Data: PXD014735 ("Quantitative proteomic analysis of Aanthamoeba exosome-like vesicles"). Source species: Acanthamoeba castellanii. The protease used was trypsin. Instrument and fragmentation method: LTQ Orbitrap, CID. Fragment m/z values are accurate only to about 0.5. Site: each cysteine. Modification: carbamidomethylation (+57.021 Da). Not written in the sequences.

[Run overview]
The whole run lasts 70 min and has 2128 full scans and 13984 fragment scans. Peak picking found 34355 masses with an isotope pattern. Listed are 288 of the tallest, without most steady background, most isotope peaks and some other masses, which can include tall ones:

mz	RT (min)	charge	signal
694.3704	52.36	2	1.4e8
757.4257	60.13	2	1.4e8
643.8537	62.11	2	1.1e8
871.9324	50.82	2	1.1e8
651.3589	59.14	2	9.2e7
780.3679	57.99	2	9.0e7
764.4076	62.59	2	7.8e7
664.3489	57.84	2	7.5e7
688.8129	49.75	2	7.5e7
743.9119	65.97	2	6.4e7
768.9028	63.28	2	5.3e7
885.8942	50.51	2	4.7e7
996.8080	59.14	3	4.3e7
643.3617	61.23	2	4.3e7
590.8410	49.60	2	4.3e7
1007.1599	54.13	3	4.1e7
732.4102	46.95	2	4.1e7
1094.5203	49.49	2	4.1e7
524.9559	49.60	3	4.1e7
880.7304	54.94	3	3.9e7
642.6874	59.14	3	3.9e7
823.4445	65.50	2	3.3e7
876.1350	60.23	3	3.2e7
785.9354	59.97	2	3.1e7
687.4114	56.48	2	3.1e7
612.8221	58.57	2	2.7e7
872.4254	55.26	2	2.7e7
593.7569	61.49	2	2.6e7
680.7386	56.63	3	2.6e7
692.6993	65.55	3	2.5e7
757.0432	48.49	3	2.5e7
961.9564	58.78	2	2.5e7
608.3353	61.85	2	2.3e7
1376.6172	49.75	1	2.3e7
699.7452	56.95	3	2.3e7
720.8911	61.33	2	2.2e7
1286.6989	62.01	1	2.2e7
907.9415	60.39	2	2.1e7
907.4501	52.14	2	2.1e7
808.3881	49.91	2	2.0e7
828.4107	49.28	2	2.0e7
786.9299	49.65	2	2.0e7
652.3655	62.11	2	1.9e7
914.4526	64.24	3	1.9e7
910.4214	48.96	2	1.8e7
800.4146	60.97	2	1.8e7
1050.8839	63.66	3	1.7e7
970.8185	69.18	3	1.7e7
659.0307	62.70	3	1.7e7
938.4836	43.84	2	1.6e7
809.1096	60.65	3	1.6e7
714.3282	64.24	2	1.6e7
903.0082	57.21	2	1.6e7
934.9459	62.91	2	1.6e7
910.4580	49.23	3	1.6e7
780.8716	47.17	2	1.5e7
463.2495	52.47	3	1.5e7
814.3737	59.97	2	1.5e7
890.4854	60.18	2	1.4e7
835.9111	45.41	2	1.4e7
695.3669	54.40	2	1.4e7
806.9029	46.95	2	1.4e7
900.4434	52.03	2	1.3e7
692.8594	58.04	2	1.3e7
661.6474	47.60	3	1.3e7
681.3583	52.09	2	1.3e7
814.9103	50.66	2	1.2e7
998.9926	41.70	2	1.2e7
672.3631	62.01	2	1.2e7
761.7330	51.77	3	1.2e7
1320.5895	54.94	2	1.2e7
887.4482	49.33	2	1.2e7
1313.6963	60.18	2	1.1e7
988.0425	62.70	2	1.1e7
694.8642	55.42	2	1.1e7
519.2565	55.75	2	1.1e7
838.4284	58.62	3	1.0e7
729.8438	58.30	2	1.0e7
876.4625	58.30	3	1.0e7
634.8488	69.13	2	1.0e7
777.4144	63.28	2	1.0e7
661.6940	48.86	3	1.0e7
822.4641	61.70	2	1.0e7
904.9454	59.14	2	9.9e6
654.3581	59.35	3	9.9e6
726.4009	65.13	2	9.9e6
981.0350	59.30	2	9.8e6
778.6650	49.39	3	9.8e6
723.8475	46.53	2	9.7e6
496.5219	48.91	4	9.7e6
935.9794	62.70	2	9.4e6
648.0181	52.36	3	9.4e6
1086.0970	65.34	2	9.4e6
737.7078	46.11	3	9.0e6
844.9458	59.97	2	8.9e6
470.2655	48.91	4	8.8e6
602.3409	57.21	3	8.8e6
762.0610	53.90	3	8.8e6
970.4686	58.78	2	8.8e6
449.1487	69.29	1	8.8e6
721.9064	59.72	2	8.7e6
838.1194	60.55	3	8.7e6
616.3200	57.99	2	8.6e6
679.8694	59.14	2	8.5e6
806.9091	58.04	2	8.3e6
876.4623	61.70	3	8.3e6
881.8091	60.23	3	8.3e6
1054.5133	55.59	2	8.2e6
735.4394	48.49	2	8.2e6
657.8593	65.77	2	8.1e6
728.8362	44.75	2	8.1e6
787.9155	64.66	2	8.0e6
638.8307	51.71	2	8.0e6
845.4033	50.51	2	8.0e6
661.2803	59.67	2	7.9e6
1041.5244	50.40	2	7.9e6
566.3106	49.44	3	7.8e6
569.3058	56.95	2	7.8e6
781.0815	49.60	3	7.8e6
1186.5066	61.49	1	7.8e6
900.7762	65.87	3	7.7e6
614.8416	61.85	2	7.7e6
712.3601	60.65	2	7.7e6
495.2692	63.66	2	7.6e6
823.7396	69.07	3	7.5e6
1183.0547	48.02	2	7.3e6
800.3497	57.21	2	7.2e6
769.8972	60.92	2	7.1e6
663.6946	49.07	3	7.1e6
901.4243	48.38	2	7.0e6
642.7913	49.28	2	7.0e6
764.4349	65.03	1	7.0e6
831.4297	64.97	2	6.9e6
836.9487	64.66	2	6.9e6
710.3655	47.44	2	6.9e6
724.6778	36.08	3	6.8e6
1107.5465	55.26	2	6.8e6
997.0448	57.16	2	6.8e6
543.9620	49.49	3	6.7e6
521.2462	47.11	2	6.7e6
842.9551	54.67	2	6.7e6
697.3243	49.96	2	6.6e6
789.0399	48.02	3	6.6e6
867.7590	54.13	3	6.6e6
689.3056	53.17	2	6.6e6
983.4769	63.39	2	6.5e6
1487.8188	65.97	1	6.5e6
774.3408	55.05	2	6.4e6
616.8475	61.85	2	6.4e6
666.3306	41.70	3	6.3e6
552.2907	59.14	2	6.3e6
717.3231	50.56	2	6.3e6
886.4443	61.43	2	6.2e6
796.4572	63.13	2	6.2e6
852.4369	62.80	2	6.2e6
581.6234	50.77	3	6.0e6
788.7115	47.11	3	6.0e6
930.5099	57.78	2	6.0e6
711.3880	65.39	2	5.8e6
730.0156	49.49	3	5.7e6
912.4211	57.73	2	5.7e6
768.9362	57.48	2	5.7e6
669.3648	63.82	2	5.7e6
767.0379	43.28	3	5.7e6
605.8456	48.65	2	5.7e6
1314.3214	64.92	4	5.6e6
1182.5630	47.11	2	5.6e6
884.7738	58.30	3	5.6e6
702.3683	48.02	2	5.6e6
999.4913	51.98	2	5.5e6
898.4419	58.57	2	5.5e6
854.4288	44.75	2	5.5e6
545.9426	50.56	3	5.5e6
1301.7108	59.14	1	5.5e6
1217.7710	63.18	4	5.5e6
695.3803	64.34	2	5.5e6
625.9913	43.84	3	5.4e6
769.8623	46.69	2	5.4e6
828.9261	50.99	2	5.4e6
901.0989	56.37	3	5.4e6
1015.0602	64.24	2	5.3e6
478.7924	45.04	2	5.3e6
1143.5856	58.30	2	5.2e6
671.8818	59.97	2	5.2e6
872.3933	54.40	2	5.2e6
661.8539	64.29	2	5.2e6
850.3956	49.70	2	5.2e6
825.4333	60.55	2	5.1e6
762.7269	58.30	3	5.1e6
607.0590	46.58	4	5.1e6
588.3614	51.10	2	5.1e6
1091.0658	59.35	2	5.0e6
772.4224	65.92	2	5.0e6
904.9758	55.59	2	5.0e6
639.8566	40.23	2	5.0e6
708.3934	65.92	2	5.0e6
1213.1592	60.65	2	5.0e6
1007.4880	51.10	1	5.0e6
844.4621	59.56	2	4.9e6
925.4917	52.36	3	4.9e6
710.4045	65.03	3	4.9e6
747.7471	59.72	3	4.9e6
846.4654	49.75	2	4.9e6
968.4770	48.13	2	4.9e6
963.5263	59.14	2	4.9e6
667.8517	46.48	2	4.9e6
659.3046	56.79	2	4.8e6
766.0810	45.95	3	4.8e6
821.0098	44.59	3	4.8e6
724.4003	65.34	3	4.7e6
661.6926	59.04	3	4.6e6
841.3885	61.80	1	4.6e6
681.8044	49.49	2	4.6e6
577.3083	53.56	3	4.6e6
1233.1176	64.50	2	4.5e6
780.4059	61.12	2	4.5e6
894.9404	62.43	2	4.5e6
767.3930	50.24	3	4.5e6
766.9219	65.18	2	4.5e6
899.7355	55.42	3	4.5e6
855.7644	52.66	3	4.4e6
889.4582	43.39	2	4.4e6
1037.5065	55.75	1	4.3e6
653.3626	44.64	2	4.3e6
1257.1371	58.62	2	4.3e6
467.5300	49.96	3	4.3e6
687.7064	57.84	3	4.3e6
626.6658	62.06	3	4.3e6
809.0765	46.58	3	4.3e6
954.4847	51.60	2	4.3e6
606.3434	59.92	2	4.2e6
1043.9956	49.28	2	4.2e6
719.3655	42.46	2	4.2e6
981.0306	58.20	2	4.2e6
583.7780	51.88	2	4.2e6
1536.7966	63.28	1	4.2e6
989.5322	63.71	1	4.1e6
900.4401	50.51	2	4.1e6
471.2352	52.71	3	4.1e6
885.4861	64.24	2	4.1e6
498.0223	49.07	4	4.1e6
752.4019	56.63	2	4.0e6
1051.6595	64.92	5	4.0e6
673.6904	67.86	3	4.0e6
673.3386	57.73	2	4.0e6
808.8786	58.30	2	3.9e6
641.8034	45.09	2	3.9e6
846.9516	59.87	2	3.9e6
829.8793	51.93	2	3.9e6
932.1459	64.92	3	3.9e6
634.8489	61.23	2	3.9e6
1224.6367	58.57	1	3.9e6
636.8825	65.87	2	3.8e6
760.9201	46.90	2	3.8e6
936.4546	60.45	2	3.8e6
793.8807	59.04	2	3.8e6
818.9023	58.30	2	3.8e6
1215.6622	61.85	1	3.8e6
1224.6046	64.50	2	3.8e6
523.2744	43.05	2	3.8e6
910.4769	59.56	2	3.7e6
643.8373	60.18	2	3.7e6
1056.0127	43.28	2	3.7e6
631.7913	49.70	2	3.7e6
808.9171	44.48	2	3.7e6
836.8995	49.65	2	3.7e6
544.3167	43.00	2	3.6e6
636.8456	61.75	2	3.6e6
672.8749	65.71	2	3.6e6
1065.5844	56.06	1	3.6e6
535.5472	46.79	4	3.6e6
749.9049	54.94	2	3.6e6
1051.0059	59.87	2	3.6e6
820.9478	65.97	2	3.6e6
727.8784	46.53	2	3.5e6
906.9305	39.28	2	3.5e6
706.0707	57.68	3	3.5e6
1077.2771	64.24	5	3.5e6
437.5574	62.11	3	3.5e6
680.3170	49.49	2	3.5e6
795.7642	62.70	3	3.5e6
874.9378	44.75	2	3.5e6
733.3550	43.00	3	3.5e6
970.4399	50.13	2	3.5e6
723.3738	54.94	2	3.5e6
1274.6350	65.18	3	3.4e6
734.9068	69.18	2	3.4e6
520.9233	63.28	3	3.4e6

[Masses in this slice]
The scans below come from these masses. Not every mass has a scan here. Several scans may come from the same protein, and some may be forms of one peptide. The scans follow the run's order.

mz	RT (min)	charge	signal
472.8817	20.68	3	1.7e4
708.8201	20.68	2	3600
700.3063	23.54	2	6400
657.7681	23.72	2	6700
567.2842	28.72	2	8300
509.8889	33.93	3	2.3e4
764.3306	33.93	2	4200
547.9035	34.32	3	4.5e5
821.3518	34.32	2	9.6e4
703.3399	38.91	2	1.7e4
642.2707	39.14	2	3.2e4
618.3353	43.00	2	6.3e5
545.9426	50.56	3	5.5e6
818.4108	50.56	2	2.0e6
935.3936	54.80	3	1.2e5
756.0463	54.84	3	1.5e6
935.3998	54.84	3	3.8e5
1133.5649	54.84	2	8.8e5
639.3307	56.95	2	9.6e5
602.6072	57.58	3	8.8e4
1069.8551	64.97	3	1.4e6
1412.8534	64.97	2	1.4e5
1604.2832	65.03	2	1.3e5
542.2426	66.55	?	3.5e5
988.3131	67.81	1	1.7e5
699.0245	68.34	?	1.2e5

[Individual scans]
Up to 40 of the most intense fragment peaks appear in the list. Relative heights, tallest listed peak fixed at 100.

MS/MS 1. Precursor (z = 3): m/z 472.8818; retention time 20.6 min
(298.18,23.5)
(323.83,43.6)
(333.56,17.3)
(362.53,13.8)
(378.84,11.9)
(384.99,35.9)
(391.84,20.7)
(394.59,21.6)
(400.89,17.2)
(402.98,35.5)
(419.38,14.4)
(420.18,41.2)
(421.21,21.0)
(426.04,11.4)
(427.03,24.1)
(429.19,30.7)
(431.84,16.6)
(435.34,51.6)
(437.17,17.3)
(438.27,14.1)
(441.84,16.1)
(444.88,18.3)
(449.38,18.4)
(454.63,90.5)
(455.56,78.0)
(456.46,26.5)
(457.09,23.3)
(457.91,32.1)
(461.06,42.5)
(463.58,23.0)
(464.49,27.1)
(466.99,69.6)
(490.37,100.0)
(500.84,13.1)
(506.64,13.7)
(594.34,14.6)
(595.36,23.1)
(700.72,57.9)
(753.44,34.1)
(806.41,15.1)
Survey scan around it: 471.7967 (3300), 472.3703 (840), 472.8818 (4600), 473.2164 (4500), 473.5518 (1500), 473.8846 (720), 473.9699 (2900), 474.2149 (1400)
Call: QTAHPESACPYR
How sure: very strong, 99%
Protein: Zinc finger protein (ACA1_066080, L8GXW3)
Fragment matches: 435.34 -> y3; 595.36 -> y4; 298.18 -> y4++; 753.44 -> y6; 441.84 -> y7++; 490.37 -> y8++; 594.34 -> y10++; 466.99 -> p-H2O+++

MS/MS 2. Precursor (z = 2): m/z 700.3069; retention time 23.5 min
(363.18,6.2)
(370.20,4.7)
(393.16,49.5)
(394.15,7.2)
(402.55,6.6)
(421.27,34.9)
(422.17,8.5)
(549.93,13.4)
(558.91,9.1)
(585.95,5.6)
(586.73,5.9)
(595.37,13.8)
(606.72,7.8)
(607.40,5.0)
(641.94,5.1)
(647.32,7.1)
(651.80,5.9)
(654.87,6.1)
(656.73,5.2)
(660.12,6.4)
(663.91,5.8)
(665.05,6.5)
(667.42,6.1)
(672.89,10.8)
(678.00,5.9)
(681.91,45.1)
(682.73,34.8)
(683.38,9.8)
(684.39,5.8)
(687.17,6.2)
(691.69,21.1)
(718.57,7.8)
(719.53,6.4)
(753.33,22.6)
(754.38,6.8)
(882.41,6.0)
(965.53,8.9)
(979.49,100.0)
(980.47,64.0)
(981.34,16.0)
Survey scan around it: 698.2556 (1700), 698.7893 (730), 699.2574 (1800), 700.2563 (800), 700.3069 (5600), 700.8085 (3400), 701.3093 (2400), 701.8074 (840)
Call: [-17.0265]-QTAHPESACPYR
How sure: very strong, 99%
Protein: Zinc finger protein (ACA1_066080, L8GXW3)
Fragment matches: 595.37 -> y4; 753.33 -> y6; 882.41 -> y7; 979.49 -> y8; 558.91 -> y9++; 421.27 -> b4; 647.32 -> b6; 965.53 -> b9; 549.93 -> y9-H2O++; 393.16 -> a4; 691.69 -> p-H2O++; 422.17 -> b4 13C; 754.38 -> y6 13C; 980.47 -> y8 13C

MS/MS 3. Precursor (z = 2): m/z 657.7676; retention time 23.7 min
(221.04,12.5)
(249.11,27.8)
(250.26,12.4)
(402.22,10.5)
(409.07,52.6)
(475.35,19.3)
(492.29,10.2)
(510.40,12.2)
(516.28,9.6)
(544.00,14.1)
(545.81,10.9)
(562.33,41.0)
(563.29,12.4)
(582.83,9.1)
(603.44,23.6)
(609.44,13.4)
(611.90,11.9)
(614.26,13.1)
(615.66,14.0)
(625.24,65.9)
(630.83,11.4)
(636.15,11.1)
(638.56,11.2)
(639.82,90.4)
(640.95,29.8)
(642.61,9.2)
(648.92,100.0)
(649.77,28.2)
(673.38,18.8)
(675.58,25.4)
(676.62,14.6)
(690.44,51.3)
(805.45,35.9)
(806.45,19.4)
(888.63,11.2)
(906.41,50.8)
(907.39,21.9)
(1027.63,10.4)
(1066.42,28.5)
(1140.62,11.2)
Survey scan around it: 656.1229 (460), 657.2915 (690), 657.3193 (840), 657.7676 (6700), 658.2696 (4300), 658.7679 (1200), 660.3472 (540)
Call: [-17.0265]-QHCTDQSWNR
How sure: very strong, 99%
Protein: Zinc finger protein (ACA1_066080, L8GXW3)
Fragment matches: 475.35 -> y3; 562.33 -> y4; 690.44 -> y5; 805.45 -> y6; 906.41 -> y7; 1066.42 -> y8; 249.11 -> b2; 409.07 -> b3; 510.40 -> b4; 625.24 -> b5; 1140.62 -> b9; 673.38 -> y5-NH3; 492.29 -> b4-H2O; 221.04 -> a2; 648.92 -> p-H2O++; 563.29 -> y4 13C; 806.45 -> y6 13C; 907.39 -> y7 13C

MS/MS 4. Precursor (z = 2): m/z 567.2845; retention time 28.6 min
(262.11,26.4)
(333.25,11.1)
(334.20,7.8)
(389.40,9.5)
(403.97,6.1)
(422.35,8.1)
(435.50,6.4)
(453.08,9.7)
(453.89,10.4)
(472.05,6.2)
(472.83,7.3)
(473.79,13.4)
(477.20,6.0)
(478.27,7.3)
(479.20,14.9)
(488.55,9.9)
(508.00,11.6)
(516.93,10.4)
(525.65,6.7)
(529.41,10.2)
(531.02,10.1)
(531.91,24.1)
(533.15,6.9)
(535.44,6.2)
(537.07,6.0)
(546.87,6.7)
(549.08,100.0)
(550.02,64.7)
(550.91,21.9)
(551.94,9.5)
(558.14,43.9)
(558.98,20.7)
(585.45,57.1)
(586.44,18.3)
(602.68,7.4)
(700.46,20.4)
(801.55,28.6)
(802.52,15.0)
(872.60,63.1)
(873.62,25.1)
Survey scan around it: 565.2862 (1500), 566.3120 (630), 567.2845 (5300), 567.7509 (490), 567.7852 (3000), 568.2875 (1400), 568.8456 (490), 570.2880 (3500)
Call: TCATDPVTLR
How sure: very strong, 99%
Protein: Zinc finger protein (ACA1_066080, L8GXW3)
Fragment matches: 389.40 -> y3; 488.55 -> y4; 585.45 -> y5; 700.46 -> y6; 801.55 -> y7; 872.60 -> y8; 516.93 -> y9++; 262.11 -> b2; 333.25 -> b3; 508.00 -> y9-H2O++; 558.14 -> p-H2O++; 586.44 -> y5 13C; 802.52 -> y7 13C; 873.62 -> y8 13C

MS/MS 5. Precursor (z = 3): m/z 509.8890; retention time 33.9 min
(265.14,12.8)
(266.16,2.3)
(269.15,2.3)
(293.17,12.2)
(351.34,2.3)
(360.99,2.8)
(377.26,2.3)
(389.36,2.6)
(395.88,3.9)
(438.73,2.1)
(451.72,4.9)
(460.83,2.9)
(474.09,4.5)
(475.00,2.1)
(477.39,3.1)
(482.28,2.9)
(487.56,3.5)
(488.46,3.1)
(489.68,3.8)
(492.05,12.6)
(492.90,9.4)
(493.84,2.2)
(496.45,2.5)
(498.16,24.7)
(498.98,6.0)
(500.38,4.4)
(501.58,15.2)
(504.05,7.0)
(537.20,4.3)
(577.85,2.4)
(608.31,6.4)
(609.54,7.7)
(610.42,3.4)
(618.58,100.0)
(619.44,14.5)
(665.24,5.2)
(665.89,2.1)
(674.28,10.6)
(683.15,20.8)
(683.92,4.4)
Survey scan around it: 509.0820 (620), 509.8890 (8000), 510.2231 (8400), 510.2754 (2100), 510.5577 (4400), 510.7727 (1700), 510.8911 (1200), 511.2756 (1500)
Call: YETLHFEACSDR
How sure: very strong, 99%
Protein: Zinc finger protein (ACA1_066080, L8GXW3)
Fragment matches: 377.26 -> y3; 537.20 -> y4; 608.31 -> y5; 618.58 -> y10++; 683.15 -> y11++; 293.17 -> b2; 265.14 -> a2; 674.28 -> y11-NH3++ or y11-H2O++

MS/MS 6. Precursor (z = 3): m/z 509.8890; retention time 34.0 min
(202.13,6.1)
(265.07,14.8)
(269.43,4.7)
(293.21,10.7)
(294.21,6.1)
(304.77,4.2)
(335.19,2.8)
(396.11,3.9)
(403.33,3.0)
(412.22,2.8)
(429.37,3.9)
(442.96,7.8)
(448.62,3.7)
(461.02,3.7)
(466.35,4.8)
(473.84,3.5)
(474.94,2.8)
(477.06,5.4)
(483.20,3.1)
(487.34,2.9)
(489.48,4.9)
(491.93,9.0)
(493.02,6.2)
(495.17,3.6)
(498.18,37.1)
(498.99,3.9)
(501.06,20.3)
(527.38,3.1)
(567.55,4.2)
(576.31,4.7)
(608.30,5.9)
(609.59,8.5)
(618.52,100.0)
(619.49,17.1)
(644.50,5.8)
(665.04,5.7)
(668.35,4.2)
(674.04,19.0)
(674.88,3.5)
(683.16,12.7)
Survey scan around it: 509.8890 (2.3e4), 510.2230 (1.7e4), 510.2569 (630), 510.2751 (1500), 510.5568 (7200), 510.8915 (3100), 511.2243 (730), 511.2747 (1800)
The same precursor as scan 5 and at about the same time. The peaks in common include scan 5's b2, y5, y10++ and y11++.
Call: YETLHFEACSDR
How sure: very strong, 99%
Protein: Zinc finger protein (ACA1_066080, L8GXW3)
Fragment matches: 608.30 -> y5; 442.96 -> y7++; 618.52 -> y10++; 683.16 -> y11++; 293.21 -> b2; 644.50 -> b5; 609.59 -> y10-H2O++; 674.04 -> y11-H2O++; 265.07 -> a2

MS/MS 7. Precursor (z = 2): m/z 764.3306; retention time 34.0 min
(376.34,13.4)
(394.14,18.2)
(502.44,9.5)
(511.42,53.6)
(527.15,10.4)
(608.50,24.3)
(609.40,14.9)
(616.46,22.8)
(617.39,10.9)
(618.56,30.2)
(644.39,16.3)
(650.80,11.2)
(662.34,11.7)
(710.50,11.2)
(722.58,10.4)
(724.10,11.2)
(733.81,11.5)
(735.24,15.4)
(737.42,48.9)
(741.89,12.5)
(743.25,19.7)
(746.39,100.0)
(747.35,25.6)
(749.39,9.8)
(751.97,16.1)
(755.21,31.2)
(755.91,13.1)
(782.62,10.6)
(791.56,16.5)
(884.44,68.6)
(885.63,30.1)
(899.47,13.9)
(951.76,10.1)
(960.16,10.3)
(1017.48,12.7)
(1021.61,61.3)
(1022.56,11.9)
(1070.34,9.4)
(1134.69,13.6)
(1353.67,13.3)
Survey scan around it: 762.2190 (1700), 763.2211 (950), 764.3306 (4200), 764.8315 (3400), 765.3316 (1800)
Same neutral mass as scan 6, at another charge and at about the same time. Recurring here: that scan's b5, y5 and y10++.
Call: YETLHFEACSDR
How sure: very strong, 99%
Protein: Zinc finger protein (ACA1_066080, L8GXW3)
Fragment matches: 608.50 -> y5; 737.42 -> y6; 884.44 -> y7; 1021.61 -> y8; 511.42 -> y8++; 1134.69 -> y9; 618.56 -> y10++; 394.14 -> b3; 644.39 -> b5; 791.56 -> b6; 1353.67 -> b11; 376.34 -> b3-H2O; 616.46 -> a5; 755.21 -> p-H2O++; 885.63 -> y7 13C; 1022.56 -> y8 13C

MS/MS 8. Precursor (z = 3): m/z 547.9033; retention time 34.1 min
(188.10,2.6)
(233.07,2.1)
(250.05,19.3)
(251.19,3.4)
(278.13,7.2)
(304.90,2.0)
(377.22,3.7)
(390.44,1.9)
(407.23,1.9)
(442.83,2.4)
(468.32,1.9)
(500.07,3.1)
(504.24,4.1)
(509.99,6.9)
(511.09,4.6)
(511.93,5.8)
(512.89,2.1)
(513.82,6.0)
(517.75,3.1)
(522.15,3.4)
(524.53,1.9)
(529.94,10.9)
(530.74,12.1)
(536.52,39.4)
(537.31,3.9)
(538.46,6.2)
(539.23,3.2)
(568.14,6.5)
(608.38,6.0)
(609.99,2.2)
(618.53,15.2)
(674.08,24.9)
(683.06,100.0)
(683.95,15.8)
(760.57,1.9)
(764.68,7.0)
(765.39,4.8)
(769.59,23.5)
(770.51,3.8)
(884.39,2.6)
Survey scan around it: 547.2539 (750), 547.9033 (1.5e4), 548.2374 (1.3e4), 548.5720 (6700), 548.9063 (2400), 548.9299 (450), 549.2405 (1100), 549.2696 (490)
Against scan 7, this peptide measures about 114.04 Da heavier. Shared peaks include that scan's y5, y7 and y10++. Moved by the same mass, divided by the ion's charge: scan 7's y8++ to 568.14 (y9++ here).
Call: NYETLHFEACSDR
How sure: very strong, 99%
Protein: Zinc finger protein (ACA1_066080, L8GXW3)
Fragment matches: 377.22 -> y3; 608.38 -> y5; 884.39 -> y7; 442.83 -> y7++; 568.14 -> y9++; 618.53 -> y10++; 683.06 -> y11++; 764.68 -> y12++; 278.13 -> b2; 407.23 -> b3; 517.75 -> b8++; 674.08 -> y11-H2O++; 250.05 -> a2

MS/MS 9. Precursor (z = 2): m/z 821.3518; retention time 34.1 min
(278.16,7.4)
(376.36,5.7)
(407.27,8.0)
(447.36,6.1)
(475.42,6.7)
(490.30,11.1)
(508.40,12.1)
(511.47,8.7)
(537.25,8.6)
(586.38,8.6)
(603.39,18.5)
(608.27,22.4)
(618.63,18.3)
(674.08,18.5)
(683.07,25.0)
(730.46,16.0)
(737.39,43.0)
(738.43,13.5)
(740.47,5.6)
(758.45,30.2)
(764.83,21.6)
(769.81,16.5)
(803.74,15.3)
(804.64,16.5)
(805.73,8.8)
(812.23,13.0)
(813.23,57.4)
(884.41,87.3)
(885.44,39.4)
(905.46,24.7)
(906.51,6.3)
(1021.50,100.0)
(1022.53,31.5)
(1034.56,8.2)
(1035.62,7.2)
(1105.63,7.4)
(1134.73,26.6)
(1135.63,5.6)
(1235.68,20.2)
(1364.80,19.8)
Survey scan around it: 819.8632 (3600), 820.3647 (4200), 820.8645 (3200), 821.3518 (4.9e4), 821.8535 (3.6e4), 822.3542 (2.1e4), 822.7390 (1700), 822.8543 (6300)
Same neutral mass as scan 8, in a different charge state and at about the same time. The peaks in common include scan 8's b2, b3, y5, y7, y10++ and y11++.
Call: NYETLHFEACSDR
How sure: very strong, 99%
Protein: Zinc finger protein (ACA1_066080, L8GXW3)
Fragment matches: 537.25 -> y4; 608.27 -> y5; 737.39 -> y6; 884.41 -> y7; 1021.50 -> y8; 511.47 -> y8++; 1134.73 -> y9; 1235.68 -> y10; 618.63 -> y10++; 1364.80 -> y11; 683.07 -> y11++; 278.16 -> b2; 407.27 -> b3; 508.40 -> b4; 758.45 -> b6; 905.46 -> b7; 1034.56 -> b8; 1105.63 -> b9; 674.08 -> y11-H2O++; 490.30 -> b4-H2O; 603.39 -> b5-H2O; 740.47 -> b6-H2O; 730.46 -> a6; 812.23 -> p-H2O++; 738.43 -> y6 13C; 885.44 -> y7 13C; 906.51 -> b7 13C; 1022.53 -> y8 13C; 1135.63 -> y9 13C

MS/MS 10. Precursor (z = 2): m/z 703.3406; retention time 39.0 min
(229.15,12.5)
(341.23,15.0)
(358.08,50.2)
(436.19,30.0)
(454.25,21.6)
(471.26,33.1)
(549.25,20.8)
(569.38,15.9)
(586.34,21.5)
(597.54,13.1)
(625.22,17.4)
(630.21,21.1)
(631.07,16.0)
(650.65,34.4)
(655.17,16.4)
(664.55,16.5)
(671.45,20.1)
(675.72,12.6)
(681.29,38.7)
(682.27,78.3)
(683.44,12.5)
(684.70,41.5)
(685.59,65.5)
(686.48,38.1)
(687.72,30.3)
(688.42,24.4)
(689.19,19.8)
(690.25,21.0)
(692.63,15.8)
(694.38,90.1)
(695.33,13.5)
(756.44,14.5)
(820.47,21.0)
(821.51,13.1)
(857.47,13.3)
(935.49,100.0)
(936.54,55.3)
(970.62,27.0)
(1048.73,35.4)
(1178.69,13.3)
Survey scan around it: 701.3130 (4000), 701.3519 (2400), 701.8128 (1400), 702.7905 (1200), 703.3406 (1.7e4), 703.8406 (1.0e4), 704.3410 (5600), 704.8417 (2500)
Call: NNEIDIGTLCTR
How sure: very strong, 99%
Protein: Zinc finger protein (ACA1_066080, L8GXW3)
Fragment matches: 436.19 -> y3; 549.25 -> y4; 650.65 -> y5; 820.47 -> y7; 935.49 -> y8; 1048.73 -> y9; 229.15 -> b2; 358.08 -> b3; 471.26 -> b4; 586.34 -> b5; 756.44 -> b7; 857.47 -> b8; 970.62 -> b9; 341.23 -> b3-NH3; 454.25 -> b4-NH3; 569.38 -> b5-NH3; 681.29 -> b6-H2O; 694.38 -> p-H2O++; 821.51 -> y7 13C; 936.54 -> y8 13C

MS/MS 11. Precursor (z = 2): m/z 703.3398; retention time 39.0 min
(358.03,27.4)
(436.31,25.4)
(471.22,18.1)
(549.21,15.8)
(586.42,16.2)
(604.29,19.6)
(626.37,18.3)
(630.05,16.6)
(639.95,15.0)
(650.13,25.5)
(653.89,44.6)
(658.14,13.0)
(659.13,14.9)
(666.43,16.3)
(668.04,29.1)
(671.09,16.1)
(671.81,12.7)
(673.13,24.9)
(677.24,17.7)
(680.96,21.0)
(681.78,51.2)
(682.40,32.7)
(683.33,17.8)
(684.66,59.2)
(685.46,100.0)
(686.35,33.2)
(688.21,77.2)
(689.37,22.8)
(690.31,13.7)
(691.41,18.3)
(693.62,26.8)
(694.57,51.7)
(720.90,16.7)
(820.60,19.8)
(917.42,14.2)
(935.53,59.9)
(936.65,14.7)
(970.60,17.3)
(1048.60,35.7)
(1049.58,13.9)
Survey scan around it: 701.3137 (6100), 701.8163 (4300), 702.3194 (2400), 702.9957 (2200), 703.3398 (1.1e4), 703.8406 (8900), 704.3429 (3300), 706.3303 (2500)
Same precursor as scan 10 and at about the same time. Shared peaks include that scan's b4, b5, b9, y3, y4, y7, y8 and y9.
Call: NNEIDIGTLCTR
How sure: very strong, 99%
Protein: Zinc finger protein (ACA1_066080, L8GXW3)
Fragment matches: 436.31 -> y3; 549.21 -> y4; 650.13 -> y5; 820.60 -> y7; 935.53 -> y8; 1048.60 -> y9; 358.03 -> b3; 471.22 -> b4; 586.42 -> b5; 970.60 -> b9; 917.42 -> y8-H2O; 694.57 -> p-H2O++; 936.65 -> y8 13C; 1049.58 -> y9 13C

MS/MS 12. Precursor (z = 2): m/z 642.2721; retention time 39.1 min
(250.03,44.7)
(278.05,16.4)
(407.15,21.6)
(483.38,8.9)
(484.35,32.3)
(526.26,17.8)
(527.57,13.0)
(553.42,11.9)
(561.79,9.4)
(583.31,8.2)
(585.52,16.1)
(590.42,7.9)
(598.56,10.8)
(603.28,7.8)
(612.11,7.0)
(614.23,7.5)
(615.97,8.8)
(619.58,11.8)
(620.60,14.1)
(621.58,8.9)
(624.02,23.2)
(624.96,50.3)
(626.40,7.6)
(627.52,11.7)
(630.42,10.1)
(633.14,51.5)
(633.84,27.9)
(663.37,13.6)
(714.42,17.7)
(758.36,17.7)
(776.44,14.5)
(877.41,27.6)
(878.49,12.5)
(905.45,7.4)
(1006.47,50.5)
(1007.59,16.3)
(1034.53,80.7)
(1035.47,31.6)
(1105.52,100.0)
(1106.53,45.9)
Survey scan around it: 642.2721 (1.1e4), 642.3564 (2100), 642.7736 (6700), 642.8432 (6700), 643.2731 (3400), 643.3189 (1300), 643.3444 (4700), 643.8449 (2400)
Relative to scan 8, this peptide measures about 358.16 Da lighter. The peaks in common include scan 8's b2 and b3. Moved by the same mass, divided by the ion's charge: that scan's y5 to 250.03 (y2 here), y7 to 526.26 (y4 here), y12++ to 585.52 (y9++ here).
Call: NYETLHFEAC
How sure: very strong, 99%
Protein: Zinc finger protein (ACA1_066080, L8GXW3)
Fragment matches: 250.03 -> y2; 526.26 -> y4; 663.37 -> y5; 776.44 -> y6; 877.41 -> y7; 1006.47 -> y8; 585.52 -> y9++; 278.05 -> b2; 407.15 -> b3; 758.36 -> b6; 905.45 -> b7; 1034.53 -> b8; 1105.52 -> b9; 553.42 -> b9++; 603.28 -> b5-H2O; 633.14 -> p-H2O++; 878.49 -> y7 13C; 1007.59 -> y8 13C; 1035.47 -> b8 13C; 1106.53 -> b9 13C

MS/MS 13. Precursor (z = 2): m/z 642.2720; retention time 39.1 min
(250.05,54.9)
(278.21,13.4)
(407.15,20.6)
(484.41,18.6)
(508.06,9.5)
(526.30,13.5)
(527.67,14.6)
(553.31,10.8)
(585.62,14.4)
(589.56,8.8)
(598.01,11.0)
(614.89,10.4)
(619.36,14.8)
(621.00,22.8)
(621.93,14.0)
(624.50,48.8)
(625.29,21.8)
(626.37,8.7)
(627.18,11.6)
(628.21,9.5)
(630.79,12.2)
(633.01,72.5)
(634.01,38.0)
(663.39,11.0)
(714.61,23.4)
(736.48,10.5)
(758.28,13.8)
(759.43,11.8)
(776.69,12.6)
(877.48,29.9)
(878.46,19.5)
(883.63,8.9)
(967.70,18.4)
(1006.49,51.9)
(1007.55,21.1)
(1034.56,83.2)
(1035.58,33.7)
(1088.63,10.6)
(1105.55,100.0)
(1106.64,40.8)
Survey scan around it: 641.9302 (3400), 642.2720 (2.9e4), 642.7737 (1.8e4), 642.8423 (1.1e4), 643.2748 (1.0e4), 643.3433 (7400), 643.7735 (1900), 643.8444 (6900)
The same precursor as scan 12 and at about the same time. The peaks in common include that scan's b9, b9++, y2, y4, y5, y7, y8 and y9++.
Call: NYETLHFEAC
How sure: very strong, 99%
Protein: Zinc finger protein (ACA1_066080, L8GXW3)
Fragment matches: 250.05 -> y2; 526.30 -> y4; 663.39 -> y5; 877.48 -> y7; 1006.49 -> y8; 585.62 -> y9++; 278.21 -> b2; 407.15 -> b3; 508.06 -> b4; 758.28 -> b6; 1034.56 -> b8; 1105.55 -> b9; 553.31 -> b9++; 1088.63 -> b9-NH3; 633.01 -> p-H2O++; 878.46 -> y7 13C; 1007.55 -> y8 13C; 1035.58 -> b8 13C; 1106.64 -> b9 13C

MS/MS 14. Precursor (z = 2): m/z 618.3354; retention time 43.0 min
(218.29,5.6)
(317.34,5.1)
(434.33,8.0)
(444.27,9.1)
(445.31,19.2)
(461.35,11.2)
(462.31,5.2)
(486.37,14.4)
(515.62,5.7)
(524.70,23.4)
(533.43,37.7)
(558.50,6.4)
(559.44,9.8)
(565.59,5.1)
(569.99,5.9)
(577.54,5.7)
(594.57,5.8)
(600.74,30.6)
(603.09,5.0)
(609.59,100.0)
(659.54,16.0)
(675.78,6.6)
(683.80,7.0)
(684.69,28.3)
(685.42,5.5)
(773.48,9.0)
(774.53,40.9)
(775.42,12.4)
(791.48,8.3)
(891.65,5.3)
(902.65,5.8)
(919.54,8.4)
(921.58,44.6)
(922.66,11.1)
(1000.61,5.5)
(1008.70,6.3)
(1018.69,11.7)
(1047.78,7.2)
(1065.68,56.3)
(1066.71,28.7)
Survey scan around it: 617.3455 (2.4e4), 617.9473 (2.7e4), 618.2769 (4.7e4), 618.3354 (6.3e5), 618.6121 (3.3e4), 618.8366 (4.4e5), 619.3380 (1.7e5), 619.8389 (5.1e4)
Call: GIGSFDTLQVAK
How sure: very strong, 99%
Protein: Zinc finger protein (ACA1_066080, L8GXW3)
Fragment matches: 218.29 -> y2; 317.34 -> y3; 445.31 -> y4; 558.50 -> y5; 659.54 -> y6; 774.53 -> y7; 921.58 -> y8; 461.35 -> y8++; 1008.70 -> y9; 1065.68 -> y10; 533.43 -> y10++; 462.31 -> b5; 577.54 -> b6; 791.48 -> b8; 919.54 -> b9; 1018.69 -> b10; 1047.78 -> y10-H2O; 444.27 -> b5-H2O; 559.44 -> b6-H2O; 773.48 -> b8-H2O; 902.65 -> b9-NH3; 1000.61 -> b10-H2O; 434.33 -> a5; 609.59 -> p-H2O++; 775.42 -> y7 13C; 922.66 -> y8 13C; 1066.71 -> y10 13C

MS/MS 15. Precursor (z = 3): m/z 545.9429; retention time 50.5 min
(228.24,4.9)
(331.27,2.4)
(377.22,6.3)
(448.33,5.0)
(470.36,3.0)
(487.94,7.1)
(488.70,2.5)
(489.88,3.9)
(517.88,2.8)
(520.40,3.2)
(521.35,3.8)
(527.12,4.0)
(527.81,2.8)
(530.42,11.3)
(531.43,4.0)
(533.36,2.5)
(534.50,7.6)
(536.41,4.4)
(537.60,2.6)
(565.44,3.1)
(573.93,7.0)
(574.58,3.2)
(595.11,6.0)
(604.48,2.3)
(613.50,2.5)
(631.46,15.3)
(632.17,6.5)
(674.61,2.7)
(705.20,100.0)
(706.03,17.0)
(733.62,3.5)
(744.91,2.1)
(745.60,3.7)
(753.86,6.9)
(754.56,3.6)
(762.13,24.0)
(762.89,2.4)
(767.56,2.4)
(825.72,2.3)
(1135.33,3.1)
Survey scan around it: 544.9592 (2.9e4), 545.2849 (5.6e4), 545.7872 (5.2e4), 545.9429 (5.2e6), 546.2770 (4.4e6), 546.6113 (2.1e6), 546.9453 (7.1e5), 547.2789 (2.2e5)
Call: LNFDLAHYITASDR
How sure: very strong, 99%
Protein: Zinc finger protein (ACA1_066080, L8GXW3)
Fragment matches: 377.22 -> y3; 448.33 -> y4; 573.93 -> y10++; 631.46 -> y11++; 705.20 -> y12++; 762.13 -> y13++; 228.24 -> b2; 487.94 -> b8++; 595.11 -> b10++

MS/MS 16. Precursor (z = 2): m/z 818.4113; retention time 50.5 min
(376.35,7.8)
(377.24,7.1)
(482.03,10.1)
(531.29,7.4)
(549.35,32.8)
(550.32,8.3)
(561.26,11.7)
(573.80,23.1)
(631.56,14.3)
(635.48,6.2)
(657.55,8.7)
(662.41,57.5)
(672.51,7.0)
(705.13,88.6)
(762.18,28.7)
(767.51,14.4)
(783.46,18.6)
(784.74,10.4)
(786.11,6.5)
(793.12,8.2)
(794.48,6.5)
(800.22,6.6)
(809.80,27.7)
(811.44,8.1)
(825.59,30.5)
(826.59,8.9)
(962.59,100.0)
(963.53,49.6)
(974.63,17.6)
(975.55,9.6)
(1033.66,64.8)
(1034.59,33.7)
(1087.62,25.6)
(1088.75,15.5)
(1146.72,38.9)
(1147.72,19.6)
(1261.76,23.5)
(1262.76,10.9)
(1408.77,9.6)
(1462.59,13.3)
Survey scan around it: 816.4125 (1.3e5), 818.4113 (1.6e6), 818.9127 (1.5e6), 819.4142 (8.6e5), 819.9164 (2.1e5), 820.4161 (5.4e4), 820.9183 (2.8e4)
The same neutral mass as scan 15, in a different charge state and at about the same time. Shared peaks include that scan's y10++, y11++, y12++ and y13++.
Call: LNFDLAHYITASDR
How sure: very strong, 99%
Protein: Zinc finger protein (ACA1_066080, L8GXW3)
Fragment matches: 549.35 -> y5; 662.41 -> y6; 825.59 -> y7; 962.59 -> y8; 482.03 -> y8++; 1033.66 -> y9; 1146.72 -> y10; 573.80 -> y10++; 1261.76 -> y11; 631.56 -> y11++; 1408.77 -> y12; 705.13 -> y12++; 762.18 -> y13++; 811.44 -> b7; 974.63 -> b8; 1087.62 -> b9; 531.29 -> y5-H2O; 657.55 -> b6-NH3; 794.48 -> b7-NH3; 809.80 -> p-H2O++; 550.32 -> y5 13C; 826.59 -> y7 13C; 963.53 -> y8 13C; 975.55 -> b8 13C; 1034.59 -> y9 13C; 1088.75 -> b9 13C; 1147.72 -> y10 13C; 1262.76 -> y11 13C

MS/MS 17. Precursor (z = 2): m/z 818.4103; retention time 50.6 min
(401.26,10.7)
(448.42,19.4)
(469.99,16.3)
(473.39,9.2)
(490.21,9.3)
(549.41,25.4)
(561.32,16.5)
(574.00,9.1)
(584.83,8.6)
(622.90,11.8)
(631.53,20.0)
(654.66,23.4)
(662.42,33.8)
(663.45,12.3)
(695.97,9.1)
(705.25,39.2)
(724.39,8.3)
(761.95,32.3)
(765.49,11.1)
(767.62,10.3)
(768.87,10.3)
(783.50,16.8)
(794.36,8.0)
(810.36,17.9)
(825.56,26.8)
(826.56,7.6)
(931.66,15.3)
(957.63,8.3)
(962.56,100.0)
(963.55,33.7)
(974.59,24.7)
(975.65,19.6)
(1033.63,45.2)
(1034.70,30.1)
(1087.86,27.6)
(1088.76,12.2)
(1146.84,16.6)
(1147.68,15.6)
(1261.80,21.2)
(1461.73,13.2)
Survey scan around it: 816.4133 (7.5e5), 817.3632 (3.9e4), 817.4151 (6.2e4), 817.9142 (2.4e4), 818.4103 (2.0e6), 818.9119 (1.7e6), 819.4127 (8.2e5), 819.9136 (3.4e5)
Same neutral mass as scan 15, at another charge and at about the same time. The peaks in common include that scan's y4, y10++, y11++, y12++ and y13++.
Call: LNFDLAHYITASDR
How sure: very strong, 99%
Protein: Zinc finger protein (ACA1_066080, L8GXW3)
Fragment matches: 448.42 -> y4; 549.41 -> y5; 662.42 -> y6; 825.56 -> y7; 962.56 -> y8; 1033.63 -> y9; 1146.84 -> y10; 574.00 -> y10++; 1261.80 -> y11; 631.53 -> y11++; 705.25 -> y12++; 761.95 -> y13++; 974.59 -> b8; 1461.73 -> b13; 695.97 -> y12-H2O++; 473.39 -> b4-NH3; 957.63 -> b8-NH3; 663.45 -> y6 13C; 826.56 -> y7 13C; 963.55 -> y8 13C; 975.65 -> b8 13C; 1034.70 -> y9 13C

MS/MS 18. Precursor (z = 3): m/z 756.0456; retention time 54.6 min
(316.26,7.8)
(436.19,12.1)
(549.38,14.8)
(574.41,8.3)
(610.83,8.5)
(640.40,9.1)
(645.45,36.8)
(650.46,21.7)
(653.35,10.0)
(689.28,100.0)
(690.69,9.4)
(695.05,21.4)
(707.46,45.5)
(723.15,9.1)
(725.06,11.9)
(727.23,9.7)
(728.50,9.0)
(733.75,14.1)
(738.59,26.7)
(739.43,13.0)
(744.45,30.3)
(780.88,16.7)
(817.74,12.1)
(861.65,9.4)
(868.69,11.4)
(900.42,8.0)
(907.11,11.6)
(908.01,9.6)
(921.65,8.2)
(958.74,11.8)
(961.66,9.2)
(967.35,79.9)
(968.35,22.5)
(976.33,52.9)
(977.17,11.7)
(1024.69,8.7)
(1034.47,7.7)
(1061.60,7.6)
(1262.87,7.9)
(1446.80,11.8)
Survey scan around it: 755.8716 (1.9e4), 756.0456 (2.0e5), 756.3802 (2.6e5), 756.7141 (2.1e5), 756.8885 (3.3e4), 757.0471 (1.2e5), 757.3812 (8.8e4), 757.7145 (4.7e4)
Relative to scan 10, this peptide measures about 860.45 Da heavier. Shared peaks include that scan's y3, y4 and y5. Moved by the same mass: that scan's b5 to 1446.80 (b13 here).
Call: AIMPIYTANNEIDIGTLCTR
How sure: strong, 90%
Protein: Zinc finger protein (ACA1_066080, L8GXW3)
Fragment matches: 436.19 -> y3; 549.38 -> y4; 650.46 -> y5; 707.46 -> y6; 976.33 -> y17++; 316.26 -> b3; 861.65 -> b8; 1446.80 -> b13; 967.35 -> y17-H2O++; 907.11 -> b17-H2O++; 1061.60 -> a10

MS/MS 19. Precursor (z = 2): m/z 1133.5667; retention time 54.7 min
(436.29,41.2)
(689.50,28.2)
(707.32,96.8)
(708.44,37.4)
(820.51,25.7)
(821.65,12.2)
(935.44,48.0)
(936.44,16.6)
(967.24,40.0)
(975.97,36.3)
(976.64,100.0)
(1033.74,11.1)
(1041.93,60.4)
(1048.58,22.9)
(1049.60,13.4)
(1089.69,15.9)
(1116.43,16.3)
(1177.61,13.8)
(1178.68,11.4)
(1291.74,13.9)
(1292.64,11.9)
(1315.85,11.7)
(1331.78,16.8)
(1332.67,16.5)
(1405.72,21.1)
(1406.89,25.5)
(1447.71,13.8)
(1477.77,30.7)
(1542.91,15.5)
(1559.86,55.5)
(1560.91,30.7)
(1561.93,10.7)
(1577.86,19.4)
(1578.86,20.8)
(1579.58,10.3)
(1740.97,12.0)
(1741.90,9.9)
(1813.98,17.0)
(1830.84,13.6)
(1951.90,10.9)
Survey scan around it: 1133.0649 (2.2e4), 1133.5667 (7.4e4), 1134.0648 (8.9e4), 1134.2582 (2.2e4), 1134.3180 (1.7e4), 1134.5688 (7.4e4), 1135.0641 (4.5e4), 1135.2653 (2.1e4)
Same neutral mass as scan 18, at another charge and at about the same time. Recurring here: scan 18's y3, y6 and y17++.
Call: AIMPIYTANNEIDIGTLCTR
How sure: very strong, 99%
Protein: Zinc finger protein (ACA1_066080, L8GXW3)
Fragment matches: 436.29 -> y3; 707.32 -> y6; 820.51 -> y7; 935.44 -> y8; 1048.58 -> y9; 1177.61 -> y10; 1291.74 -> y11; 1405.72 -> y12; 1577.86 -> y14; 1740.97 -> y15; 975.97 -> y17++; 1041.93 -> y18++; 689.50 -> b6; 1089.69 -> b10; 1331.78 -> b12; 1559.86 -> b14; 967.24 -> y17-H2O++; 1542.91 -> b14-NH3; 1813.98 -> b17-NH3; 708.44 -> y6 13C; 821.65 -> y7 13C; 936.44 -> y8 13C; 1049.60 -> y9 13C; 1178.68 -> y10 13C; 1292.64 -> y11 13C; 1332.67 -> b12 13C; 1560.91 -> b14 13C; 1578.86 -> y14 13C; 1741.90 -> y15 13C

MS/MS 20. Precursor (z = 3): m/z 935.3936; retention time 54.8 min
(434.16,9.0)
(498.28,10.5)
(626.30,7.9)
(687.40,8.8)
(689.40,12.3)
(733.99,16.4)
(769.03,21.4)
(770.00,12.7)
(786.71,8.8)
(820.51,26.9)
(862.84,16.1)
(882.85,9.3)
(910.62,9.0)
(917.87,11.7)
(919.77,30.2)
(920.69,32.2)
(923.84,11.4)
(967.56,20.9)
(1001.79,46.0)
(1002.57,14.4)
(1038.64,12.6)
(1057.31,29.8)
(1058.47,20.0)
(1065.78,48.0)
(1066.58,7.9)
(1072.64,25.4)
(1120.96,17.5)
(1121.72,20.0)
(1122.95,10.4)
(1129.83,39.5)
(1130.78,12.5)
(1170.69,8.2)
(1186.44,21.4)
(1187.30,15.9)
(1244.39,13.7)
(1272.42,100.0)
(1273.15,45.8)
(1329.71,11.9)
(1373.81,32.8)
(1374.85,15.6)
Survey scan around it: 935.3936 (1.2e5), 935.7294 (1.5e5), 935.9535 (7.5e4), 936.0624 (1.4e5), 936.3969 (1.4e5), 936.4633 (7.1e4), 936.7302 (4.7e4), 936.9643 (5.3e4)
Call: CTGDLQQYDSVAHCMAFMQSLDAR
How sure: strong, 90%
Protein: Zinc finger protein (ACA1_066080, L8GXW3)
Fragment matches: 689.40 -> y6; 820.51 -> y7; 967.56 -> y8; 1038.64 -> y9; 1329.71 -> y11; 733.99 -> y12++; 862.84 -> y15++; 1001.79 -> y17++; 1065.78 -> y18++; 1129.83 -> y19++; 1186.44 -> y20++; 1272.42 -> y22++; 434.16 -> b4; 910.62 -> b16-H2O++; 919.77 -> b16++ or y16++

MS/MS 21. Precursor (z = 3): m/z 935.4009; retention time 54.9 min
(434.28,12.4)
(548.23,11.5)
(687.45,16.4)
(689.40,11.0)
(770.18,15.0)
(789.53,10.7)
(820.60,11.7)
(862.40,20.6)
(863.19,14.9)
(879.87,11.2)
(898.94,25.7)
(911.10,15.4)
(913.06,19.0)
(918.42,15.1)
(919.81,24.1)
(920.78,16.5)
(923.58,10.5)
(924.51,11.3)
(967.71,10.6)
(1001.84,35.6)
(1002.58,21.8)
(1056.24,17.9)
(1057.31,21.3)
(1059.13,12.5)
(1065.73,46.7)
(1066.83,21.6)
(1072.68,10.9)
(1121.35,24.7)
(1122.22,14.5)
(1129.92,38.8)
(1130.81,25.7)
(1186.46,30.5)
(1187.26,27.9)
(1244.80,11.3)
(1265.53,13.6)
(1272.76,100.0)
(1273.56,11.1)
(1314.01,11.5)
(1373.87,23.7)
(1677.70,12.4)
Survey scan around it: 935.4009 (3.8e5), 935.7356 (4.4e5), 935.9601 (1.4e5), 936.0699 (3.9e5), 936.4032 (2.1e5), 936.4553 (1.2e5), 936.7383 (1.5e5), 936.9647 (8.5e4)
Same precursor as scan 20 and at about the same time. Shared peaks include that scan's y6, y7, y8, y15++, y17++, y18++, y19++ and y20++.
Call: CTGDLQQYDSVAHCMAFMQSLDAR
How sure: strong, 90%
Protein: Zinc finger protein (ACA1_066080, L8GXW3)
Fragment matches: 689.40 -> y6; 820.60 -> y7; 967.71 -> y8; 862.40 -> y15++; 1001.84 -> y17++; 1065.73 -> y18++; 1129.92 -> y19++; 1186.46 -> y20++; 434.28 -> b4; 919.81 -> y16++ or b16++

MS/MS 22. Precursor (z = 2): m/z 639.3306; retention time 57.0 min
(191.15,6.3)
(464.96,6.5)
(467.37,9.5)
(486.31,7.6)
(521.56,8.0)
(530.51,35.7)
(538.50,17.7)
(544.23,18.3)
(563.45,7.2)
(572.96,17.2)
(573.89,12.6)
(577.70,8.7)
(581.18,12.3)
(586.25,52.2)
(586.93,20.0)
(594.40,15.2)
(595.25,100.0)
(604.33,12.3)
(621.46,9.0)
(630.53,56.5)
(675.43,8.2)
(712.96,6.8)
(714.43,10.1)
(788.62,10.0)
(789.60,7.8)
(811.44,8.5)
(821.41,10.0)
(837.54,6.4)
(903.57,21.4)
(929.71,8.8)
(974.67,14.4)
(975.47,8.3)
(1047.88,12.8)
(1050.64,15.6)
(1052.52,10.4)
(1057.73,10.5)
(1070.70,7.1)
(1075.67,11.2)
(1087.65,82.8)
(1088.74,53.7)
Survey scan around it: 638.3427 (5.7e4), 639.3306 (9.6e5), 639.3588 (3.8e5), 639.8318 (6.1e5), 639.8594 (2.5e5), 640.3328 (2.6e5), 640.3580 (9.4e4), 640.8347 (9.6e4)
Against scan 17, this peptide measures about 358.16 Da lighter. Recurring here: that scan's b8. Moved by the same mass: that scan's y5 to 191.15 (y2 here), y7 to 467.37 (y4 here), y8 to 604.33 (y5 here), y9 to 675.43 (y6 here), y10 to 788.62 (y7 here).
Call: LNFDLAHYITA
How sure: very strong, 99%
Protein: Zinc finger protein (ACA1_066080, L8GXW3)
Fragment matches: 191.15 -> y2; 467.37 -> y4; 604.33 -> y5; 675.43 -> y6; 788.62 -> y7; 903.57 -> y8; 1050.64 -> y9; 811.44 -> b7; 974.67 -> b8; 1087.65 -> b9; 595.25 -> b10++; 1070.70 -> b9-NH3; 630.53 -> p-H2O++; 975.47 -> b8 13C; 1088.74 -> b9 13C

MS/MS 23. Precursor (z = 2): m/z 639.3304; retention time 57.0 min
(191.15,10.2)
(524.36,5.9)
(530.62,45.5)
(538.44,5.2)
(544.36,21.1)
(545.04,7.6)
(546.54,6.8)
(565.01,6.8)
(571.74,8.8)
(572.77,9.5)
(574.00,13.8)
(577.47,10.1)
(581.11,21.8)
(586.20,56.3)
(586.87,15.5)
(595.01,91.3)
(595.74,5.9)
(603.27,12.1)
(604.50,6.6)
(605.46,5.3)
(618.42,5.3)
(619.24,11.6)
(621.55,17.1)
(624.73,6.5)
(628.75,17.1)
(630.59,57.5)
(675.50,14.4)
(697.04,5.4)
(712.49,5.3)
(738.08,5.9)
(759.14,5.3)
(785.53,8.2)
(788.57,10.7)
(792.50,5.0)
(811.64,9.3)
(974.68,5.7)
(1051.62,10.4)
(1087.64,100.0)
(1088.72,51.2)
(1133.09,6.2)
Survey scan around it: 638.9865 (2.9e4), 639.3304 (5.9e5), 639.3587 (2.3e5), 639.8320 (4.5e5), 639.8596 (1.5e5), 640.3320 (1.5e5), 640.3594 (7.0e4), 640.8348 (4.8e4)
Same precursor as scan 22 and at about the same time. The peaks in common include scan 22's b7, b8, b9, b10++, y2, y6 and y7.
Call: LNFDLAHYITA
How sure: very strong, 99%
Protein: Zinc finger protein (ACA1_066080, L8GXW3)
Fragment matches: 191.15 -> y2; 675.50 -> y6; 788.57 -> y7; 603.27 -> b5; 811.64 -> b7; 974.68 -> b8; 1087.64 -> b9; 544.36 -> b9++; 595.01 -> b10++; 574.00 -> y10-H2O++; 630.59 -> p-H2O++; 1088.72 -> b9 13C

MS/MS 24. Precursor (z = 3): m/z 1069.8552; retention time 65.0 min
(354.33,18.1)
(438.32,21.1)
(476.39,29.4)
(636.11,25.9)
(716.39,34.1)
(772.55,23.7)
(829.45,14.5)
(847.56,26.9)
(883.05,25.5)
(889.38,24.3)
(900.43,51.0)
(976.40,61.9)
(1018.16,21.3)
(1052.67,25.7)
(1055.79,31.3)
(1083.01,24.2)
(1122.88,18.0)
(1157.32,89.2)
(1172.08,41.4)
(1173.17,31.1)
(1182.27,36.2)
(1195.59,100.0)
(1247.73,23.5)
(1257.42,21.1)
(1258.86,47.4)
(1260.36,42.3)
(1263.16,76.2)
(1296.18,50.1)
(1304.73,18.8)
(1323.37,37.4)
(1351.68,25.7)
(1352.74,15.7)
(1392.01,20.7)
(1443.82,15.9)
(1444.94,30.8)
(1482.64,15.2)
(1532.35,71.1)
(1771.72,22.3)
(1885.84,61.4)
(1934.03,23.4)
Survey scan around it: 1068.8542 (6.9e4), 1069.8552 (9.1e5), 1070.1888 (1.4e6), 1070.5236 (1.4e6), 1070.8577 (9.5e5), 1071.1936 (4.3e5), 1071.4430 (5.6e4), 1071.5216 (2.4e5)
Call: LFQVLDEPTITWPDDDTVQFWQTADVK
How sure: strong, 90%
Protein: Zinc finger protein (ACA1_066080, L8GXW3)
Fragment matches: 847.56 -> y7; 883.05 -> y15++; 976.40 -> y16++; 1083.01 -> y18++; 1182.27 -> y20++; 716.39 -> b6; 1443.82 -> b12; 1885.84 -> b16; 829.45 -> y7-H2O; 1351.68 -> y23-H2O++; 1172.08 -> b20-H2O++

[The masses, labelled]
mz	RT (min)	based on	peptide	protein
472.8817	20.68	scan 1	QTAHPESACPYR	Zinc finger protein (L8GXW3)
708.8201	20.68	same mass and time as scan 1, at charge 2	QTAHPESACPYR	Zinc finger protein (L8GXW3)
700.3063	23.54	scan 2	[-17.0265]-QTAHPESACPYR	Zinc finger protein (L8GXW3)
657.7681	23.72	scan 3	[-17.0265]-QHCTDQSWNR	Zinc finger protein (L8GXW3)
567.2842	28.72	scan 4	TCATDPVTLR	Zinc finger protein (L8GXW3)
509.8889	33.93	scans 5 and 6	YETLHFEACSDR	Zinc finger protein (L8GXW3)
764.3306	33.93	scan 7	YETLHFEACSDR	Zinc finger protein (L8GXW3)
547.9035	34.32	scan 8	NYETLHFEACSDR	Zinc finger protein (L8GXW3)
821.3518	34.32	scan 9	NYETLHFEACSDR	Zinc finger protein (L8GXW3)
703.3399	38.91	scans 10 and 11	NNEIDIGTLCTR	Zinc finger protein (L8GXW3)
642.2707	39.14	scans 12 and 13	NYETLHFEAC	Zinc finger protein (L8GXW3)
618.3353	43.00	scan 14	GIGSFDTLQVAK	Zinc finger protein (L8GXW3)
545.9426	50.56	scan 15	LNFDLAHYITASDR	Zinc finger protein (L8GXW3)
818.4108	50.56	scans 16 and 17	LNFDLAHYITASDR	Zinc finger protein (L8GXW3)
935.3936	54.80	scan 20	CTGDLQQYDSVAHCMAFMQSLDAR	Zinc finger protein (L8GXW3)
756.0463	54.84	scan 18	AIMPIYTANNEIDIGTLCTR	Zinc finger protein (L8GXW3)
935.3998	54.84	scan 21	CTGDLQQYDSVAHCMAFMQSLDAR	Zinc finger protein (L8GXW3)
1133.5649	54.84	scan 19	AIMPIYTANNEIDIGTLCTR	Zinc finger protein (L8GXW3)
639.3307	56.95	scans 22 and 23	LNFDLAHYITA	Zinc finger protein (L8GXW3)
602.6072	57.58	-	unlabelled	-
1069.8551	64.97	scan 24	LFQVLDEPTITWPDDDTVQFWQTADVK	Zinc finger protein (L8GXW3)
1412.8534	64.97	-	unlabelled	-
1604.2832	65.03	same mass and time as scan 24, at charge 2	LFQVLDEPTITWPDDDTVQFWQTADVK	Zinc finger protein (L8GXW3)
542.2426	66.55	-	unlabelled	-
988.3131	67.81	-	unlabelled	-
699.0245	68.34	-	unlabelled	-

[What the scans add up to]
- Scans 1, 2, 3, 4, 5, 6, 7, 8, 9, 10, 11, 12, 13, 14, 15, 16, 17, 18, 19, 20, 21, 22, 23 and 24: 13 peptides of Zinc finger protein (ACA1_066080, L8GXW3). These scans cover residues 21-30, 44-57, 69-80, 104-130, 150-162, 173-192, 197-232 and 393-402 of its 485 residues.